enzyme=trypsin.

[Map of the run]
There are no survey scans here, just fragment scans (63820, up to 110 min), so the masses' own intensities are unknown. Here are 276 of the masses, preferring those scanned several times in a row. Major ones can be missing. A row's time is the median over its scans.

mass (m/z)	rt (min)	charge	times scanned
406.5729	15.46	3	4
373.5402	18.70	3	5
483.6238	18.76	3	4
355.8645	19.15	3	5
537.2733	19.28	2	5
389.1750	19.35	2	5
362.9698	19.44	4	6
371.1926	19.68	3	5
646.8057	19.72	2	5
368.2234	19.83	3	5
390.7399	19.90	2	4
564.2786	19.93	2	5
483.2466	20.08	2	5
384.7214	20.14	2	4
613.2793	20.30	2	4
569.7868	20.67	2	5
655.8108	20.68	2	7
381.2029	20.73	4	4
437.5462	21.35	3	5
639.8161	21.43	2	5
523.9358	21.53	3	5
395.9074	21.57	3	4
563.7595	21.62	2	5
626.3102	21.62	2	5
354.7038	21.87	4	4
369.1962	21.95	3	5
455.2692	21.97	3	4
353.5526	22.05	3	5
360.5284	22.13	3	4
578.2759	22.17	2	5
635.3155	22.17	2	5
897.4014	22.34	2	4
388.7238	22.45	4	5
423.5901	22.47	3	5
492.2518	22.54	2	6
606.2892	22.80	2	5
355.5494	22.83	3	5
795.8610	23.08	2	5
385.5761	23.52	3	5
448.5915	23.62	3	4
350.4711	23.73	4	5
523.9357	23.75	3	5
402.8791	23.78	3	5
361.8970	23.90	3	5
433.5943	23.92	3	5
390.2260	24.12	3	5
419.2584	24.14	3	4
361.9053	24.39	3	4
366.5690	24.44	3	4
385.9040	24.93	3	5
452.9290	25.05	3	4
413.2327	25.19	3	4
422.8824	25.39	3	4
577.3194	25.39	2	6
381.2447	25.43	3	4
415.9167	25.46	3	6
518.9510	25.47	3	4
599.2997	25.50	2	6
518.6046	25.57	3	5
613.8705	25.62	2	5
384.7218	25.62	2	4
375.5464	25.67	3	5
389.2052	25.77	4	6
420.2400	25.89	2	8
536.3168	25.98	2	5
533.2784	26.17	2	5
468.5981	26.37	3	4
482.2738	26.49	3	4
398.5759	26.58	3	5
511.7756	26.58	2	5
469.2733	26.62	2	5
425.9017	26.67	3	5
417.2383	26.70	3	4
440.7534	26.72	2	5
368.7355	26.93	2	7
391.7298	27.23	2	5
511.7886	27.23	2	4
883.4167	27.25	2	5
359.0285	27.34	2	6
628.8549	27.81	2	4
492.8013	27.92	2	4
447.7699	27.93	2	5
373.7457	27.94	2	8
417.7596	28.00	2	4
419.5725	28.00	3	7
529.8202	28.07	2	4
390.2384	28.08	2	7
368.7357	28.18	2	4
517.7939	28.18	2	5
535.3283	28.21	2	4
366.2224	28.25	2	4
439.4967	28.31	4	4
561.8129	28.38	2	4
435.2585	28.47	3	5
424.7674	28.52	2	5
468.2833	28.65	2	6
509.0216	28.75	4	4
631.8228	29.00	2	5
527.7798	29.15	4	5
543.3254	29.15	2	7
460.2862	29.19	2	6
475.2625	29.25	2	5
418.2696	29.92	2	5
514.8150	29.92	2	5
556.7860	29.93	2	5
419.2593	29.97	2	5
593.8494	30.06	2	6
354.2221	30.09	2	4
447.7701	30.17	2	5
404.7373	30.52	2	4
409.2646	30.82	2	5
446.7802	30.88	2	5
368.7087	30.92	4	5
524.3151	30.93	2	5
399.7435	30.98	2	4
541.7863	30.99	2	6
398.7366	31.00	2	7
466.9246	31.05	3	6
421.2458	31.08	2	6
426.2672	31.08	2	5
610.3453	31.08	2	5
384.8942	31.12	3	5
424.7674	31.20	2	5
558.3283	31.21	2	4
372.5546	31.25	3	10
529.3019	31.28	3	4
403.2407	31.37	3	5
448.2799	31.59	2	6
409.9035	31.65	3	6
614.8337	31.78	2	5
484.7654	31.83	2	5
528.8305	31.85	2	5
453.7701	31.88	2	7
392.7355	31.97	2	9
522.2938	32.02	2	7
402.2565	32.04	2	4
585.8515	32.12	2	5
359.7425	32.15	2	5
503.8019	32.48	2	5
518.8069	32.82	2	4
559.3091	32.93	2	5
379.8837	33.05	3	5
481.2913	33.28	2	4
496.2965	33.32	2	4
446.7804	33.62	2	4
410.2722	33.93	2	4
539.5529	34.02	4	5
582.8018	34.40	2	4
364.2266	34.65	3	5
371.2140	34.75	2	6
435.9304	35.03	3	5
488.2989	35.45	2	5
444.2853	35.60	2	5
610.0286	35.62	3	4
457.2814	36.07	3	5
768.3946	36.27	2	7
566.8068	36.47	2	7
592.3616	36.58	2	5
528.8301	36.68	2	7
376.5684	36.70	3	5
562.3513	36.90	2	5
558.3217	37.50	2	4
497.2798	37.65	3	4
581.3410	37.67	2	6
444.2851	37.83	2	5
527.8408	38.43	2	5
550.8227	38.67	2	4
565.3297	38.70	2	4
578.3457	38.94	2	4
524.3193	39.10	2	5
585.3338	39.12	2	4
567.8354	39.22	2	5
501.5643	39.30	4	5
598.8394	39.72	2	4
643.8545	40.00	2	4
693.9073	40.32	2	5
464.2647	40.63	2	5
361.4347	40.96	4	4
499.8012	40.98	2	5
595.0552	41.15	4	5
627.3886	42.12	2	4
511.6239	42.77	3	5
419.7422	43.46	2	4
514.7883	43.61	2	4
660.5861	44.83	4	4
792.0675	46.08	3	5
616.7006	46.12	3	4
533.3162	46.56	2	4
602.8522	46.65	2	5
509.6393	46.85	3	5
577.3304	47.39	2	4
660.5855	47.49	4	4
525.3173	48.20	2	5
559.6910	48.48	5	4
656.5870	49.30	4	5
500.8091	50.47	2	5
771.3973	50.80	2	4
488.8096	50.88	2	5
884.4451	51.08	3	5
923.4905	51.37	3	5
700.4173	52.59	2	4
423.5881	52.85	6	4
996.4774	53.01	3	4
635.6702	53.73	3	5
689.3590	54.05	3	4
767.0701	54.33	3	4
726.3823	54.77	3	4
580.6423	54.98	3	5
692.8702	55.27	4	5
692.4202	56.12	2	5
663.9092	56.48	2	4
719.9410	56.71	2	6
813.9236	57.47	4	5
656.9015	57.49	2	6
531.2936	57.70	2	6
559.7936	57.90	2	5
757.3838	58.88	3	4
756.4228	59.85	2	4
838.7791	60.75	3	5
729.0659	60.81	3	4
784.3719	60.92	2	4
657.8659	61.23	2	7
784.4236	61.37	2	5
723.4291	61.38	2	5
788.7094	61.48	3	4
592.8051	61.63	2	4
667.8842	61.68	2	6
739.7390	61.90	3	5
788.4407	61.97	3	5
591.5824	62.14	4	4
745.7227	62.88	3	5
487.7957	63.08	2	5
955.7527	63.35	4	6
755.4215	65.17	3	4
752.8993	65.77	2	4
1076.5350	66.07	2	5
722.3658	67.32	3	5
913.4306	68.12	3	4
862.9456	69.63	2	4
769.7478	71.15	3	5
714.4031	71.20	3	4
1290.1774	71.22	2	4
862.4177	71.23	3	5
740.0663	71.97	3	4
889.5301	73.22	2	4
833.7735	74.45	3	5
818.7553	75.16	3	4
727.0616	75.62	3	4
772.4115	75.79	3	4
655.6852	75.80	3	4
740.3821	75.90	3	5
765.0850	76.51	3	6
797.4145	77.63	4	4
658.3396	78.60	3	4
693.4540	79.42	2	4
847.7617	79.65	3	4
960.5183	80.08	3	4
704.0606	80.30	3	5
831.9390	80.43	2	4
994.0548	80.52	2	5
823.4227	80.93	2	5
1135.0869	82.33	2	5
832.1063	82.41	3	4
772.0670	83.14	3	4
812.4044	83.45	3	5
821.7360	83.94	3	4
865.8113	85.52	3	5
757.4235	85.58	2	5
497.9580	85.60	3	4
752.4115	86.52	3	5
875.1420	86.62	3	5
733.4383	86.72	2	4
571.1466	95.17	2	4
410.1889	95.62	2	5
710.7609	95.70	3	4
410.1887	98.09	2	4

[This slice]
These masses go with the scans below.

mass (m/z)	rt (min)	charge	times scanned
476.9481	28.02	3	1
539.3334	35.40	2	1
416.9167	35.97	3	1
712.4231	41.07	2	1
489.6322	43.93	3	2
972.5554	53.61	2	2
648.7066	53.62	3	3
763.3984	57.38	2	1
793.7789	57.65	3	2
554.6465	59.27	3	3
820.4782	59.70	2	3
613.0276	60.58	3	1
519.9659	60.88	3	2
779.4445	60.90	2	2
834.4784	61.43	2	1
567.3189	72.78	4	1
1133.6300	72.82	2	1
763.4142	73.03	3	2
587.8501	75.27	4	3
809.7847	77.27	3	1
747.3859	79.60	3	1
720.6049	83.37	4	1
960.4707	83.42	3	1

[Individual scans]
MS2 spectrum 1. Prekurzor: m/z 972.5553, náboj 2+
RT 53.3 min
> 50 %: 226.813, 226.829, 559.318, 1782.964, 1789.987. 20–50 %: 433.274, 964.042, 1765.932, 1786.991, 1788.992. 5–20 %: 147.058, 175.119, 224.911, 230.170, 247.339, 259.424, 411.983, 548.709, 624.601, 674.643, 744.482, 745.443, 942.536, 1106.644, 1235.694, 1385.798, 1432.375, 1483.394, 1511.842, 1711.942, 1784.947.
Best candidate: [TMTpro]-QYIEK[TMTpro]DAALER, 99%
Peak labels: 559.32 y5+; 964.04 prec-NH3++; 433.27 b1+; 1511.84 y10+; 175.12 y1+; 1385.80 b6+; 1106.64 y7+; 1235.69 y8+

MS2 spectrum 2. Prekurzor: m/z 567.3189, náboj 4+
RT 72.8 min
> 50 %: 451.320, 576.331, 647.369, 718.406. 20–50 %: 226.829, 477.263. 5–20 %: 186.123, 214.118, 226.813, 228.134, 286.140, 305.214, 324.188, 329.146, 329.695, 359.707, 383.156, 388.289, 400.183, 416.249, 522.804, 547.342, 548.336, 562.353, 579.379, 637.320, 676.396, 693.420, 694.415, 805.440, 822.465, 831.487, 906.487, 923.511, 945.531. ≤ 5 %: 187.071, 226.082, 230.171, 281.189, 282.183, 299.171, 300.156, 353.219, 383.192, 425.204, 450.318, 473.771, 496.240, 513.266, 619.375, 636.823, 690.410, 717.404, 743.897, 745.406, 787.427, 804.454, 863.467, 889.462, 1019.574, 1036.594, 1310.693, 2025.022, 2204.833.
Best candidate: [TMTpro]-GDVAALNVDALTENQK[TMTpro], 99%
Peak labels: 718.41 b5+; 647.37 b4+; 451.32 y1+; 576.33 b3+; 477.26 b2+; 693.42 y3+; 305.21 whole tag; 831.49 b6+; 579.38 y2+; 562.35 y2-NH3+; 822.47 y4+; 923.51 y5+; 676.40 y3-NH3+; 329.15 internal NVD; 228.13 internal LN; 400.18 internal NVDA; 186.12 internal NV-CO; 214.12 internal NV; 548.34 a3+; 906.49 y5-NH3+; 945.53 b7+; 286.14 internal DVA; 805.44 y4-NH3+; 300.16 internal DAL; 619.38 a4+; 187.07 internal DA; 690.41 a5+; 299.17 internal ALN; 804.45 y4-H2O+; 1019.57 y6-NH3+; 1036.59 y6+

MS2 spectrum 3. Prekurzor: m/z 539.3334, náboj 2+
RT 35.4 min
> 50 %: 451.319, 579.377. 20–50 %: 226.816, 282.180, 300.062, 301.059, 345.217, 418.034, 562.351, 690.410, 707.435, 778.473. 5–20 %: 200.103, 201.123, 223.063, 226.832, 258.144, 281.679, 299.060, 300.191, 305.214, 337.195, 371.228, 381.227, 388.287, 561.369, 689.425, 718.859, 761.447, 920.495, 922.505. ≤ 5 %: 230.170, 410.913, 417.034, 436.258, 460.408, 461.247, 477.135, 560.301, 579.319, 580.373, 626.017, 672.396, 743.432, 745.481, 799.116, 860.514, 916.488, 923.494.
Best candidate: LSVAQQK[TMTpro], 99%
Peak labels: 451.32 y1+; 579.38 y2+; 282.18 b3-H2O+; 690.41 y3-NH3+; 562.35 y2-NH3+; 707.44 y3+; 778.47 y4+; 201.12 b2+; 200.10 internal AQ; 300.19 b3+; 561.37 y2-H2O+; 689.43 y3-H2O+; 371.23 b4+; 305.21 whole tag; 761.45 y4-NH3+; 381.23 y4-NH3++; 258.14 internal SVA; 860.51 y5-NH3+

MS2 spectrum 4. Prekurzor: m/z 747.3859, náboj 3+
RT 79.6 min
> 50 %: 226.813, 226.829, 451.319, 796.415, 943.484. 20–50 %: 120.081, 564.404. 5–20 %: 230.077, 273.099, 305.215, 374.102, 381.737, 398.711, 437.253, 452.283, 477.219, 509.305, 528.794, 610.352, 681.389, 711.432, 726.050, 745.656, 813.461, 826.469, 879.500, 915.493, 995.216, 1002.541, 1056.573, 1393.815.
Best candidate: [TMTpro]-FGTADFINDEDM[Oxidation]LK[TMTpro], 99%
Peak labels: 796.42 b5+; 451.32 y1+; 943.48 b6+; 564.40 y2+; 120.08 imm(F); 1056.57 b7+; 915.49 a6+; 681.39 b4+; 610.35 b3+; 826.47 y4+; 452.28 b1+; 305.22 whole tag; 230.08 internal ND; 726.05 prec-CH4SO+++; 509.31 b2+

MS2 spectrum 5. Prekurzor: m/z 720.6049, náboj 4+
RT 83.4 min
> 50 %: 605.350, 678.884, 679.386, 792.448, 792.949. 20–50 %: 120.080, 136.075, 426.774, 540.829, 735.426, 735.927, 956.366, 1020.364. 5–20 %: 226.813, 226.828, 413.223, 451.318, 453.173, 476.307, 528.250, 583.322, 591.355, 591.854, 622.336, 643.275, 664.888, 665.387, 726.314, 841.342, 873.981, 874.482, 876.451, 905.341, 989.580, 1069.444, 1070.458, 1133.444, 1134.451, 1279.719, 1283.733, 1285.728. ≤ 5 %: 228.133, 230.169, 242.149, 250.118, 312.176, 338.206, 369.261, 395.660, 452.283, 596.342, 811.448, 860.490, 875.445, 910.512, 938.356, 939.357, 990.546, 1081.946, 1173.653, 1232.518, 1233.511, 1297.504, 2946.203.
Best candidate: [TMTpro]-K[TMTpro]DVEEFLNYLDDM[Oxidation]DDTHR, 99%
Peak labels: 605.35 b5++; 679.39 b6++ M+1; 678.88 b6++; 792.95 b8++ M+1; 792.45 b8++; 735.93 b7++ M+1; 735.43 b7++; 136.08 imm(Y); 956.37 y8-CH4SO+; 540.83 b4++; 426.77 b2++; 1020.36 y8+; 120.08 imm(F); 413.22 y3+; 476.31 b3++; 528.25 y4+; 726.31 y6-CH4SO+; 841.34 y7-CH4SO+; 874.48 b9++ M+1; 1069.44 y9-CH4SO+; 905.34 y7+; 643.28 y5+; 1134.45 y9+ M+1; 1133.44 y9+; 453.17 y7++; 873.98 b9++; 395.66 y6++; 228.13 internal LN; 1233.51 y10-CH4SO+ M+1; 312.18 y2+; 596.34 b5-H2O++; 1232.52 y10-CH4SO+; 369.26 b1++

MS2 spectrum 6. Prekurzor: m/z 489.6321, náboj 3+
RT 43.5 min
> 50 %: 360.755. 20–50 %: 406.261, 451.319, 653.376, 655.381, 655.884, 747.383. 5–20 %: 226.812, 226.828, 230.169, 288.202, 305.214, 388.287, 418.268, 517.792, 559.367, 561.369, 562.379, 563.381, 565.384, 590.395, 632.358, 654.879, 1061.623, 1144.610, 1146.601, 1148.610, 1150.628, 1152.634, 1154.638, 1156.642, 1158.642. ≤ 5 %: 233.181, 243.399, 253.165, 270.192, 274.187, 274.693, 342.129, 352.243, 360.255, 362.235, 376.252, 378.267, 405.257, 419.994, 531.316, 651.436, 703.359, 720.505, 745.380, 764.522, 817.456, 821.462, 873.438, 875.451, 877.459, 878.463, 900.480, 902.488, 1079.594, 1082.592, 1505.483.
Best candidate: [TMTpro]-TPEDLRK[TMTpro], 80%
Peak labels: 360.76 y3++; 747.38 b4+; 406.26 b1+; 451.32 y1+; 305.21 whole tag; 632.36 b3+; 418.27 y4++; 1061.62 y6+; 590.40 y2-NH3+; 531.32 y6++; 378.27 a1+; 352.24 y3-NH3++; 342.13 internal PED; 720.51 y3+

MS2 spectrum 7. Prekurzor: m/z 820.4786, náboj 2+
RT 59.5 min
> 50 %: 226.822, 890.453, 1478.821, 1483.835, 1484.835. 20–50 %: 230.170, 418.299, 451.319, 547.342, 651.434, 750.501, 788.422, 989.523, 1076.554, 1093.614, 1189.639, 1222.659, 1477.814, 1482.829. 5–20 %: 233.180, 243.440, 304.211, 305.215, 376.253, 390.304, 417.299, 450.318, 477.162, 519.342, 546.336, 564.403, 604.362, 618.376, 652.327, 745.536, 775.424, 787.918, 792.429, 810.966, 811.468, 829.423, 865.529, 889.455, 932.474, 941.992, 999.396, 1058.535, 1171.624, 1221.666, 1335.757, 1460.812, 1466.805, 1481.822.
Best candidate: [TMTpro]-LEGGNDVSLK[TMTpro], 99%
Peak labels: 890.45 b6+; 651.43 y3+; 451.32 y1+; 418.30 b1+; 989.52 b7+; 750.50 y4+; 1093.61 y8+; 547.34 b2+; 1076.55 b8+; 1189.64 b9+; 1222.66 y9+; 305.22 whole tag; 1171.62 b9-H2O+; 564.40 y2+; 811.47 prec-H2O++; 390.30 a1+; 1058.54 b8-H2O+; 775.42 b5+; 865.53 y5+; 604.36 b3+; 519.34 a2+

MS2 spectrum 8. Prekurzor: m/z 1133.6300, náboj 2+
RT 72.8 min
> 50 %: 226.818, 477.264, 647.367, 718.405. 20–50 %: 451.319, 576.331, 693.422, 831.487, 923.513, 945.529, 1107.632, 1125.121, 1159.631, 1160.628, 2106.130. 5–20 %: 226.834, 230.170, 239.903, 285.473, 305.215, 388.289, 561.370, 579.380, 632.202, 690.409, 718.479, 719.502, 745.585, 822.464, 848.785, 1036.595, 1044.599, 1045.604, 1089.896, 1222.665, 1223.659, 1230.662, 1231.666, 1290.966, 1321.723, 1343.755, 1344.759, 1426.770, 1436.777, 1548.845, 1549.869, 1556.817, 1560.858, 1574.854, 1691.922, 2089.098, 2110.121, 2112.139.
The same neutral mass as scan 2, in a different charge state and at about the same time. Shared peaks include that scan's b6+, b7+, y1+, y2+, y3+, y4+, y5+ and y6+.
Best candidate: [TMTpro]-GDVAALNVDALTENQK[TMTpro], 99%
Peak labels: 477.26 b2+; 718.41 b5+; 647.37 b4+; 451.32 y1+; 576.33 b3+; 693.42 y3+; 923.51 y5+; 945.53 b7+; 1107.63 y7+; 831.49 b6+; 1160.63 b9+ M+1; 1159.63 b9+; 1125.12 prec-NH3++; 1223.66 y8+ M+1; 1222.67 y8+; 822.46 y4+; 579.38 y2+; 1344.76 b11+ M+1; 1321.72 y9+; 1045.60 b8+ M+1; 1044.60 b8+; 1343.76 b11+; 1036.60 y6+; 1230.66 b10+; 1548.85 y11+; 305.22 whole tag; 1556.82 b13-NH3+; 1426.77 b12-H2O+; 690.41 a5+; 561.37 y2-H2O+

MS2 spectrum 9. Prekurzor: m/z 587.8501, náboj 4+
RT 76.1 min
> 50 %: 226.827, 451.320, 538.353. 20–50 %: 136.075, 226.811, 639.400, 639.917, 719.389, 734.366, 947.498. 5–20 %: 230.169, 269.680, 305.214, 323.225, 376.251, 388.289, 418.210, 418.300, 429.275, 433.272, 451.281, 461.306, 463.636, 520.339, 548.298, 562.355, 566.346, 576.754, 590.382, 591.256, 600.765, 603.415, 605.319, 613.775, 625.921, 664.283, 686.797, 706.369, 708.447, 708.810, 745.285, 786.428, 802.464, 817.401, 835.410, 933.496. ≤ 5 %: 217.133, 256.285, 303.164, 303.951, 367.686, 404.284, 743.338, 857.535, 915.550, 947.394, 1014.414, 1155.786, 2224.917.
Best candidate: no reliable match

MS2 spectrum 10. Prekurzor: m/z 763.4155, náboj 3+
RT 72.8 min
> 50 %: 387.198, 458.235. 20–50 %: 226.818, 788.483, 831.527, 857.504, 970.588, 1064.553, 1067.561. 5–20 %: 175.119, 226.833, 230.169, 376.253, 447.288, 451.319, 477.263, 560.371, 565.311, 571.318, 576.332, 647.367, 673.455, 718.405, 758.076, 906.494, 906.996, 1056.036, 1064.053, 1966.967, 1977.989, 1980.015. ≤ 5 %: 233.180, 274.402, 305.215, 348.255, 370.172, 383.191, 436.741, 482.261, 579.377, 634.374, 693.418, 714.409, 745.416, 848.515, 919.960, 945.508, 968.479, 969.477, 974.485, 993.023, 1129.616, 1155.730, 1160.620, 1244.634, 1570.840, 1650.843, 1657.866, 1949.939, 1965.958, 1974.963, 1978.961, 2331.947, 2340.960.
Best candidate: [TMTpro]-GDVAALNVDALTENQK[TMTpro] plus a sodium ion in place of a proton (+21.982 Da), site not determined, 40%
Peak labels: 451.32 y1+; 907.00 y14++ M+1; 477.26 b2+; 565.31 y7++; 718.41 b5+; 906.49 y14++; 647.37 b4+; 576.33 b3+; 305.22 whole tag; 1244.63 y8+; 693.42 y3+; 1129.62 y7+; 579.38 y2+; 1570.84 y11+

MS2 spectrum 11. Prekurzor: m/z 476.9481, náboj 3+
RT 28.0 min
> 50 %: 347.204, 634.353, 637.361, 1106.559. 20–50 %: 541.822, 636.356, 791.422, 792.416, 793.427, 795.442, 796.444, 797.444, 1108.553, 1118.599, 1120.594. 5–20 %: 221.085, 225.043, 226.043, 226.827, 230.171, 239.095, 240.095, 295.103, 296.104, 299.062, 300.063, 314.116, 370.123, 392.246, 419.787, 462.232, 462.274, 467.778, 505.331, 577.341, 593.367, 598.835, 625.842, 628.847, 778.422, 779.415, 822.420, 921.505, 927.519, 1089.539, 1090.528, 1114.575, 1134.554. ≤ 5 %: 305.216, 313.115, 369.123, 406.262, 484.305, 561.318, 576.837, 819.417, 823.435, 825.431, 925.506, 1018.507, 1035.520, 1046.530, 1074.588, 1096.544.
Best candidate: [TMTpro]-TK[TMTpro]EDATR, 90%
Peak labels: 347.20 y3+; 541.82 b4++; 462.23 y4+; 577.34 b5++; 419.79 b2++; 406.26 b1+; 484.31 b3++; 305.22 whole tag

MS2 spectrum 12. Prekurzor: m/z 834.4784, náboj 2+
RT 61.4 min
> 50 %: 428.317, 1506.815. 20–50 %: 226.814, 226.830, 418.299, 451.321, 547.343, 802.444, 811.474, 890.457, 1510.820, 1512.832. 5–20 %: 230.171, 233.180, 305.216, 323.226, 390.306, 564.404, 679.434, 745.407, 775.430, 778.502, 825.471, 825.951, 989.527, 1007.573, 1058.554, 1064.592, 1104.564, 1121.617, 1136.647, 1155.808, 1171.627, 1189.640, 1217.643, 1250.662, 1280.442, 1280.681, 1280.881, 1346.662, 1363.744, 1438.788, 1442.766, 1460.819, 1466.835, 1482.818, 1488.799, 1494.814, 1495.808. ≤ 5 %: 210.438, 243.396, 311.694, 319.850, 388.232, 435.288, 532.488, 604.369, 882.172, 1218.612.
Compared with scan 7, the neutral mass is about 28.00 Da heavier. The peaks in common include that scan's b1+, b2+, b3+, b5+, b6+, b7+, y1+ and y2+. Shifted by that mass: scan 7's b9+ to 1217.64, y3+ to 679.43, y4+ to 778.50, y8+ to 1121.62, y9+ to 1250.66.
Best candidate: [TMTpro]-LEGGNDVS[Formyl]LK[TMTpro], 90%
Peak labels: 890.46 b6+; 418.30 b1+; 451.32 y1+; 547.34 b2+; 679.43 y3+; 778.50 y4+; 1121.62 y8+; 989.53 b7+; 1250.66 y9+; 305.22 whole tag; 390.31 a1+; 775.43 b5+; 1007.57 y6+; 564.40 y2+; 1217.64 b9+; 825.47 prec-H2O++; 1064.59 y7+; 1189.64 a9+; 604.37 b3+

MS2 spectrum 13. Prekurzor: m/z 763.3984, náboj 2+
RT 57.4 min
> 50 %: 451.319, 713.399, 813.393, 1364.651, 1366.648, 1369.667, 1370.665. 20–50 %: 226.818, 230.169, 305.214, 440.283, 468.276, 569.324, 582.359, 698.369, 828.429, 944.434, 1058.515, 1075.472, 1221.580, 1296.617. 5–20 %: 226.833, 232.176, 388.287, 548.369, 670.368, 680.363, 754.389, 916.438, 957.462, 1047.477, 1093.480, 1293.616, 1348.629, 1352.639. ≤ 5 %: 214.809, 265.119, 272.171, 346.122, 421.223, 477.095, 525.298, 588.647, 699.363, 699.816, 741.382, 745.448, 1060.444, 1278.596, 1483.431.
Best candidate: [TMTpro]-YTEDMMK[TMTpro], 99%
Peak labels: 813.39 b4+; 713.40 y3+; 451.32 y1+; 468.28 b1+; 944.43 b5+; 1058.52 y6+; 582.36 y2+; 305.21 whole tag; 1075.47 b6+; 440.28 a1+; 698.37 b3+; 828.43 y4+; 569.32 b2+; 957.46 y5+; 754.39 prec-H2O++; 1047.48 a6+; 916.44 a5+; 670.37 a3+; 346.12 internal TED

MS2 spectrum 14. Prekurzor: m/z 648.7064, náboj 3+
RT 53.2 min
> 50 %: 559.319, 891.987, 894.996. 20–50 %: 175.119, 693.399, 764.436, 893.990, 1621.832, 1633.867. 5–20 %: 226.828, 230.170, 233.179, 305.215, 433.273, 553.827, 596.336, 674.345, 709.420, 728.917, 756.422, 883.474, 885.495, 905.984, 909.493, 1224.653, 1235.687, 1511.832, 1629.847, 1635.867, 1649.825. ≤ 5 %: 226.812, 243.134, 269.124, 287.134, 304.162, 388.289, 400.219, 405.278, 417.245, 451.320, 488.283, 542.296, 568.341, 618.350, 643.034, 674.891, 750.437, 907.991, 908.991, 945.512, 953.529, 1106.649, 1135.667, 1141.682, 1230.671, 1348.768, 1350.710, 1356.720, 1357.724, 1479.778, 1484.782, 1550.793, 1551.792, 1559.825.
Same neutral mass as scan 1, at another charge and at about the same time. Shared peaks include that scan's b1+, y1+, y5+, y7+, y8+ and y10+.
Best candidate: [TMTpro]-QYIEK[TMTpro]DAALER, 99%
Peak labels: 559.32 y5+; 693.40 b6++; 175.12 y1+; 764.44 b8++; 433.27 b1+; 596.34 b2+; 756.42 y10++; 728.92 b7++; 885.50 b10++; 709.42 b3+; 553.83 y7++; 1511.83 y10+; 674.35 y6+; 305.22 whole tag; 1235.69 y8+; 674.89 y9++; 618.35 y8++; 643.03 prec-NH3+++; 1348.77 y9+; 488.28 y4+; 405.28 a1+; 287.13 y2-NH3+; 568.34 a2+; 400.22 y3-NH3+; 1106.65 y7+; 417.25 y3+; 304.16 y2+; 542.30 y5-NH3+

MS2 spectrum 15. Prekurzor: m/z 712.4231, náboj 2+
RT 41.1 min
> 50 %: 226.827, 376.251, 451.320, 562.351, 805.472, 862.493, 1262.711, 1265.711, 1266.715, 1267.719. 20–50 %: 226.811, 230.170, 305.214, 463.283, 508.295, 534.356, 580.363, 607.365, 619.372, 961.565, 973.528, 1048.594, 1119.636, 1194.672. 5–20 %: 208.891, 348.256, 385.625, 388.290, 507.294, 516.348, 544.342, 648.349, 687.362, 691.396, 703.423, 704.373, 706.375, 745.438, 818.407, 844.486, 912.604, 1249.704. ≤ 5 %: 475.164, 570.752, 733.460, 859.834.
Best candidate: [TMTpro]-ASVGPQEK[TMTpro], 99%
Peak labels: 862.49 y5+; 376.25 b1+; 805.47 y4+; 562.35 b3+; 451.32 y1+; 463.28 b2+; 619.37 b4+; 1048.59 y7+; 961.57 y6+; 580.36 y2+; 305.21 whole tag; 973.53 b7+; 534.36 a3+; 703.42 prec-H2O++; 844.49 b6+; 544.34 b3-H2O+; 348.26 a1+; 691.40 y3-NH3+

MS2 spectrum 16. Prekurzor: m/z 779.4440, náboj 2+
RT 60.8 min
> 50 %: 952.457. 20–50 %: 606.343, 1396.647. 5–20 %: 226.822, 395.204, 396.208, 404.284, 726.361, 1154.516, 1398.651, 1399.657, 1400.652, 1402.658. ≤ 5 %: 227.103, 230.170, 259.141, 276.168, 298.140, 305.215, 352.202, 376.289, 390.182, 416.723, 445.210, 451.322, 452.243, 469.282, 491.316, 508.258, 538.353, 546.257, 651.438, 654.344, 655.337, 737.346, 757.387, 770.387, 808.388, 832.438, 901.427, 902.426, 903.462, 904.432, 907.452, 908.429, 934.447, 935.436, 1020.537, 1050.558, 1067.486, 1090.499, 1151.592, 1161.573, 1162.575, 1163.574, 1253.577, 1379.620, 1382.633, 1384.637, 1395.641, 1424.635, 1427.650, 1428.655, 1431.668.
Best candidate: [TMTpro]-GEMDAVISK[TMTpro], 90%
Peak labels: 305.22 whole tag; 907.45 b6+; 737.35 b4+; 538.35 y2+; 808.39 b5+; 1020.54 b7+; 651.44 y3+; 451.32 y1+

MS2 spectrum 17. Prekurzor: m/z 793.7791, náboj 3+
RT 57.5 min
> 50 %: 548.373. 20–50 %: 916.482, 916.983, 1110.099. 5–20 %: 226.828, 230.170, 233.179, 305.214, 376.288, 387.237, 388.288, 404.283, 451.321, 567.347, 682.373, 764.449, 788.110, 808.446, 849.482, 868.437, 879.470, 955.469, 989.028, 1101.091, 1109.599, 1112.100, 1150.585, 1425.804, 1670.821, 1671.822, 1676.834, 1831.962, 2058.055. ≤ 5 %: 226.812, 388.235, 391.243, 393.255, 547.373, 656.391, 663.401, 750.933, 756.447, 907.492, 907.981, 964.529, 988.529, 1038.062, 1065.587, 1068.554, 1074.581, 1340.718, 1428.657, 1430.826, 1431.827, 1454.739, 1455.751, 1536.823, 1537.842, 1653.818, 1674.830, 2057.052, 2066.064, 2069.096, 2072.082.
Best candidate: [TMTpro]-VYDGESLK[TMTpro]DTDPK[TMTpro], 99%
Peak labels: 548.37 y2+; 916.98 b11++ M+1; 916.48 b11++; 682.37 b3+; 404.28 b1+; 808.45 b9++; 764.45 y4+; 305.21 whole tag; 849.48 y10++; 879.47 y5+; 451.32 y1+; 989.03 y12++ M+1; 868.44 b5+; 376.29 a1+; 788.11 prec-NH3+++; 1831.96 b11+; 567.35 b2+; 955.47 b6+; 750.93 b8++; 988.53 y12++; 663.40 y3+; 1068.55 b7+; 756.45 y8++; 656.39 y6++

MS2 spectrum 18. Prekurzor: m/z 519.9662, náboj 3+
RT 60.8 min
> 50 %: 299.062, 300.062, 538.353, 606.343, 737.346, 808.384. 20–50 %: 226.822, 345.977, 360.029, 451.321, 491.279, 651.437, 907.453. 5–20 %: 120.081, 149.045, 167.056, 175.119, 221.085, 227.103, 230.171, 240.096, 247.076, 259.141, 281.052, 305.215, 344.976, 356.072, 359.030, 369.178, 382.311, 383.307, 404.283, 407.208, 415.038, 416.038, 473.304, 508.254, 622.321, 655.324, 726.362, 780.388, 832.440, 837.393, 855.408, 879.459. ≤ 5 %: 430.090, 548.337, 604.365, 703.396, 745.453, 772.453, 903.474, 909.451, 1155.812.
Same neutral mass as scan 16, in a different charge state and at about the same time. Shared peaks include that scan's b4+, b5+, b6+, y1+, y2+ and y3+.
Best candidate: [TMTpro]-GEMDAVISK[TMTpro], 99%
Peak labels: 538.35 y2+; 737.35 b4+; 808.38 b5+; 651.44 y3+; 451.32 y1+; 491.28 b2+; 907.45 b6+; 622.32 b3+; 305.22 whole tag; 780.39 a5+; 879.46 a6+; 247.08 internal MD

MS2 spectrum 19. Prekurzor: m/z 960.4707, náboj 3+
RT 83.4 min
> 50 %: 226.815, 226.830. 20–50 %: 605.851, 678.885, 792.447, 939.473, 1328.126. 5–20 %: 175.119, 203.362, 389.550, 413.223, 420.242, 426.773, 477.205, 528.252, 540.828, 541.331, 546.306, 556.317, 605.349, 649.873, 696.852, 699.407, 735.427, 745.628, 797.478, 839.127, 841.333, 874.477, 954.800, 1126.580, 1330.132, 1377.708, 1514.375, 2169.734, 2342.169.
Same neutral mass as scan 5, in a different charge state and at about the same time. Shared peaks include scan 5's b2++, b4++, b5++, b6++, b7++, b8++, y3+ and y4+.
Best candidate: [TMTpro]-K[TMTpro]DVEEFLNYLDDM[Oxidation]DDTHR, 99%
Peak labels: 678.89 b6++; 792.45 b8++; 413.22 y3+; 735.43 b7++; 528.25 y4+; 426.77 b2++; 541.33 b4++ M+1; 175.12 y1+; 540.83 b4++; 605.35 b5++; 954.80 prec-NH3+++

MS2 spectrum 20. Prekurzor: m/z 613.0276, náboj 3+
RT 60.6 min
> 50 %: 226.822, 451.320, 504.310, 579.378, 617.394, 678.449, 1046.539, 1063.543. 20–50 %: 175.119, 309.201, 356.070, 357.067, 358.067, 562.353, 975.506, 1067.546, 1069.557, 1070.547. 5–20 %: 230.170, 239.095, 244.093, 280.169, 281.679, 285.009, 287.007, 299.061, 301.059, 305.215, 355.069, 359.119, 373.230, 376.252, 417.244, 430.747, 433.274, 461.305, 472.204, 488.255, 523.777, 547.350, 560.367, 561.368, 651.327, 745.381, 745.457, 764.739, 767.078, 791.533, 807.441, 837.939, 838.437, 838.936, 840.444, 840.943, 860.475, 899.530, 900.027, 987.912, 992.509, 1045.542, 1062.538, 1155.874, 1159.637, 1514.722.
Best candidate: [TMTpro]-AGALQDDAIVQK[TMTpro], 99%
Peak labels: 504.31 b3+; 617.39 b4+; 451.32 y1+; 579.38 y2+; 678.45 y3+; 1046.54 b8+; 975.51 b7+; 562.35 y2-NH3+; 359.12 internal QDD; 305.22 whole tag; 376.25 b1+; 745.46 b5+; 281.68 y2-NH3++; 472.20 internal LQDD; 791.53 y4+; 433.27 b2+; 561.37 y2-H2O+; 1159.64 b9+; 860.48 b6+

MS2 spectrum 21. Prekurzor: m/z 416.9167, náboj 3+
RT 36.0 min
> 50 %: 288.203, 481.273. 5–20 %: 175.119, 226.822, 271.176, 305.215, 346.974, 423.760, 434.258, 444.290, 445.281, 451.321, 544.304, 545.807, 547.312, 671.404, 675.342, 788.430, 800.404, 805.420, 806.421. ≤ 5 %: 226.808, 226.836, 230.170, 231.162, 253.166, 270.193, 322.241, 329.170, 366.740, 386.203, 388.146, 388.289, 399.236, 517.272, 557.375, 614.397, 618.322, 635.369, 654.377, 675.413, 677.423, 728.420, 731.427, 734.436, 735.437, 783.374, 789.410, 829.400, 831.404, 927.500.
Best candidate: [TMTpro]-RLGTNDIR, 99%
Peak labels: 288.20 y2+; 481.27 b6++; 175.12 y1+; 675.34 y6+; 788.43 y7+; 271.18 y2-NH3+; 305.22 whole tag; 423.76 b5++; 517.27 y4+; 557.38 b2-NH3+; 618.32 y5+; 614.40 b3-NH3+; 231.16 b1++; 366.74 b4++; 388.15 internal GTND; 270.19 y2-H2O+; 386.20 y3-NH3+; 329.17 y6-H2O++

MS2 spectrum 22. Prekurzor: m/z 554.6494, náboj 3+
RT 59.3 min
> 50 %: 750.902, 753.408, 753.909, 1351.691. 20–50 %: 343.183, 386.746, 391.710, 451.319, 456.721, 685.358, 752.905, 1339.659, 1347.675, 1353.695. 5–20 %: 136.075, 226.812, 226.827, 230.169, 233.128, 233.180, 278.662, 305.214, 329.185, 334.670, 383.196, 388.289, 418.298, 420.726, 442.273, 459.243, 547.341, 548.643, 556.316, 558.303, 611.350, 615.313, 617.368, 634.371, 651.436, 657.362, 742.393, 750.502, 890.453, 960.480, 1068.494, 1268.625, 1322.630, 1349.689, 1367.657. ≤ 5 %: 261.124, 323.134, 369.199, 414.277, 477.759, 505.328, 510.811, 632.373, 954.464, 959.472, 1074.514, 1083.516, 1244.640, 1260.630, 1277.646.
Best candidate: [TMTpro]-LEGGNDVSLK[TMTpro] plus a sodium ion in place of a proton (+21.982 Da), site not determined, 40%
Peak labels: 451.32 y1+; 558.30 y8++; 305.21 whole tag; 547.34 b2+; 750.50 y4+; 418.30 b1+; 651.44 y3+; 548.64 prec-H2O+++; 1244.64 y9+

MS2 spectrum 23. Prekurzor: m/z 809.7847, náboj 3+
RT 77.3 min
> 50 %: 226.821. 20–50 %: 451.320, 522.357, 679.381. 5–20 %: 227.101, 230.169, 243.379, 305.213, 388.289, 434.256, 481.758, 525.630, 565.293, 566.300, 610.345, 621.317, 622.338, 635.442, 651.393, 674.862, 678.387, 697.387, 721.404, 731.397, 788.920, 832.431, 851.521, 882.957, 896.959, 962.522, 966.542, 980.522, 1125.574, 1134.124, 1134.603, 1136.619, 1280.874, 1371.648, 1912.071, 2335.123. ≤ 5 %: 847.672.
Best candidate: [TMTpro]-RGELGIMGTELN[Deamidated]SELAK[TMTpro], 99%
Peak labels: 451.32 y1+; 522.36 y2+; 674.86 b10++; 635.44 y3+; 788.92 b12++; 851.52 y5+; 966.54 y6+; 896.96 b14++; 731.40 b11++; 832.43 b13++; 610.35 b9++; 305.21 whole tag

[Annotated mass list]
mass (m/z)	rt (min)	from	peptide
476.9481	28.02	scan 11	[TMTpro]-TK[TMTpro]EDATR
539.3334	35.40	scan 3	LSVAQQK[TMTpro]
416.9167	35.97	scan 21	[TMTpro]-RLGTNDIR
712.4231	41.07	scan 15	[TMTpro]-ASVGPQEK[TMTpro]
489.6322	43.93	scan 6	[TMTpro]-TPEDLRK[TMTpro] (uncertain)
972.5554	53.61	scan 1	[TMTpro]-QYIEK[TMTpro]DAALER
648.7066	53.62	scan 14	[TMTpro]-QYIEK[TMTpro]DAALER
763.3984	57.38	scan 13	[TMTpro]-YTEDMMK[TMTpro]
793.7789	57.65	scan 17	[TMTpro]-VYDGESLK[TMTpro]DTDPK[TMTpro]
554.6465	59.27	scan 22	[TMTpro]-LEGGNDVSLK[TMTpro] and a sodium ion in place of a proton (+21.982 Da), position not fixed by the fragments (only a guess)
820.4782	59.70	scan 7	[TMTpro]-LEGGNDVSLK[TMTpro]
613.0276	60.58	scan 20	[TMTpro]-AGALQDDAIVQK[TMTpro]
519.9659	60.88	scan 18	[TMTpro]-GEMDAVISK[TMTpro]
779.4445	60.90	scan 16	[TMTpro]-GEMDAVISK[TMTpro]
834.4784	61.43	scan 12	[TMTpro]-LEGGNDVS[Formyl]LK[TMTpro]
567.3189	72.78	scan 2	[TMTpro]-GDVAALNVDALTENQK[TMTpro]
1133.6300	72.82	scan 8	[TMTpro]-GDVAALNVDALTENQK[TMTpro]
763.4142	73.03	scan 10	[TMTpro]-GDVAALNVDALTENQK[TMTpro], carrying a sodium ion in place of a proton (+21.982 Da) at an undetermined site (only a guess)
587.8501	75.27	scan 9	not assigned
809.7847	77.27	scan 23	[TMTpro]-RGELGIMGTELN[Deamidated]SELAK[TMTpro]
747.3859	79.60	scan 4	[TMTpro]-FGTADFINDEDM[Oxidation]LK[TMTpro]
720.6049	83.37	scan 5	[TMTpro]-K[TMTpro]DVEEFLNYLDDM[Oxidation]DDTHR
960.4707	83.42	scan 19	[TMTpro]-K[TMTpro]DVEEFLNYLDDM[Oxidation]DDTHR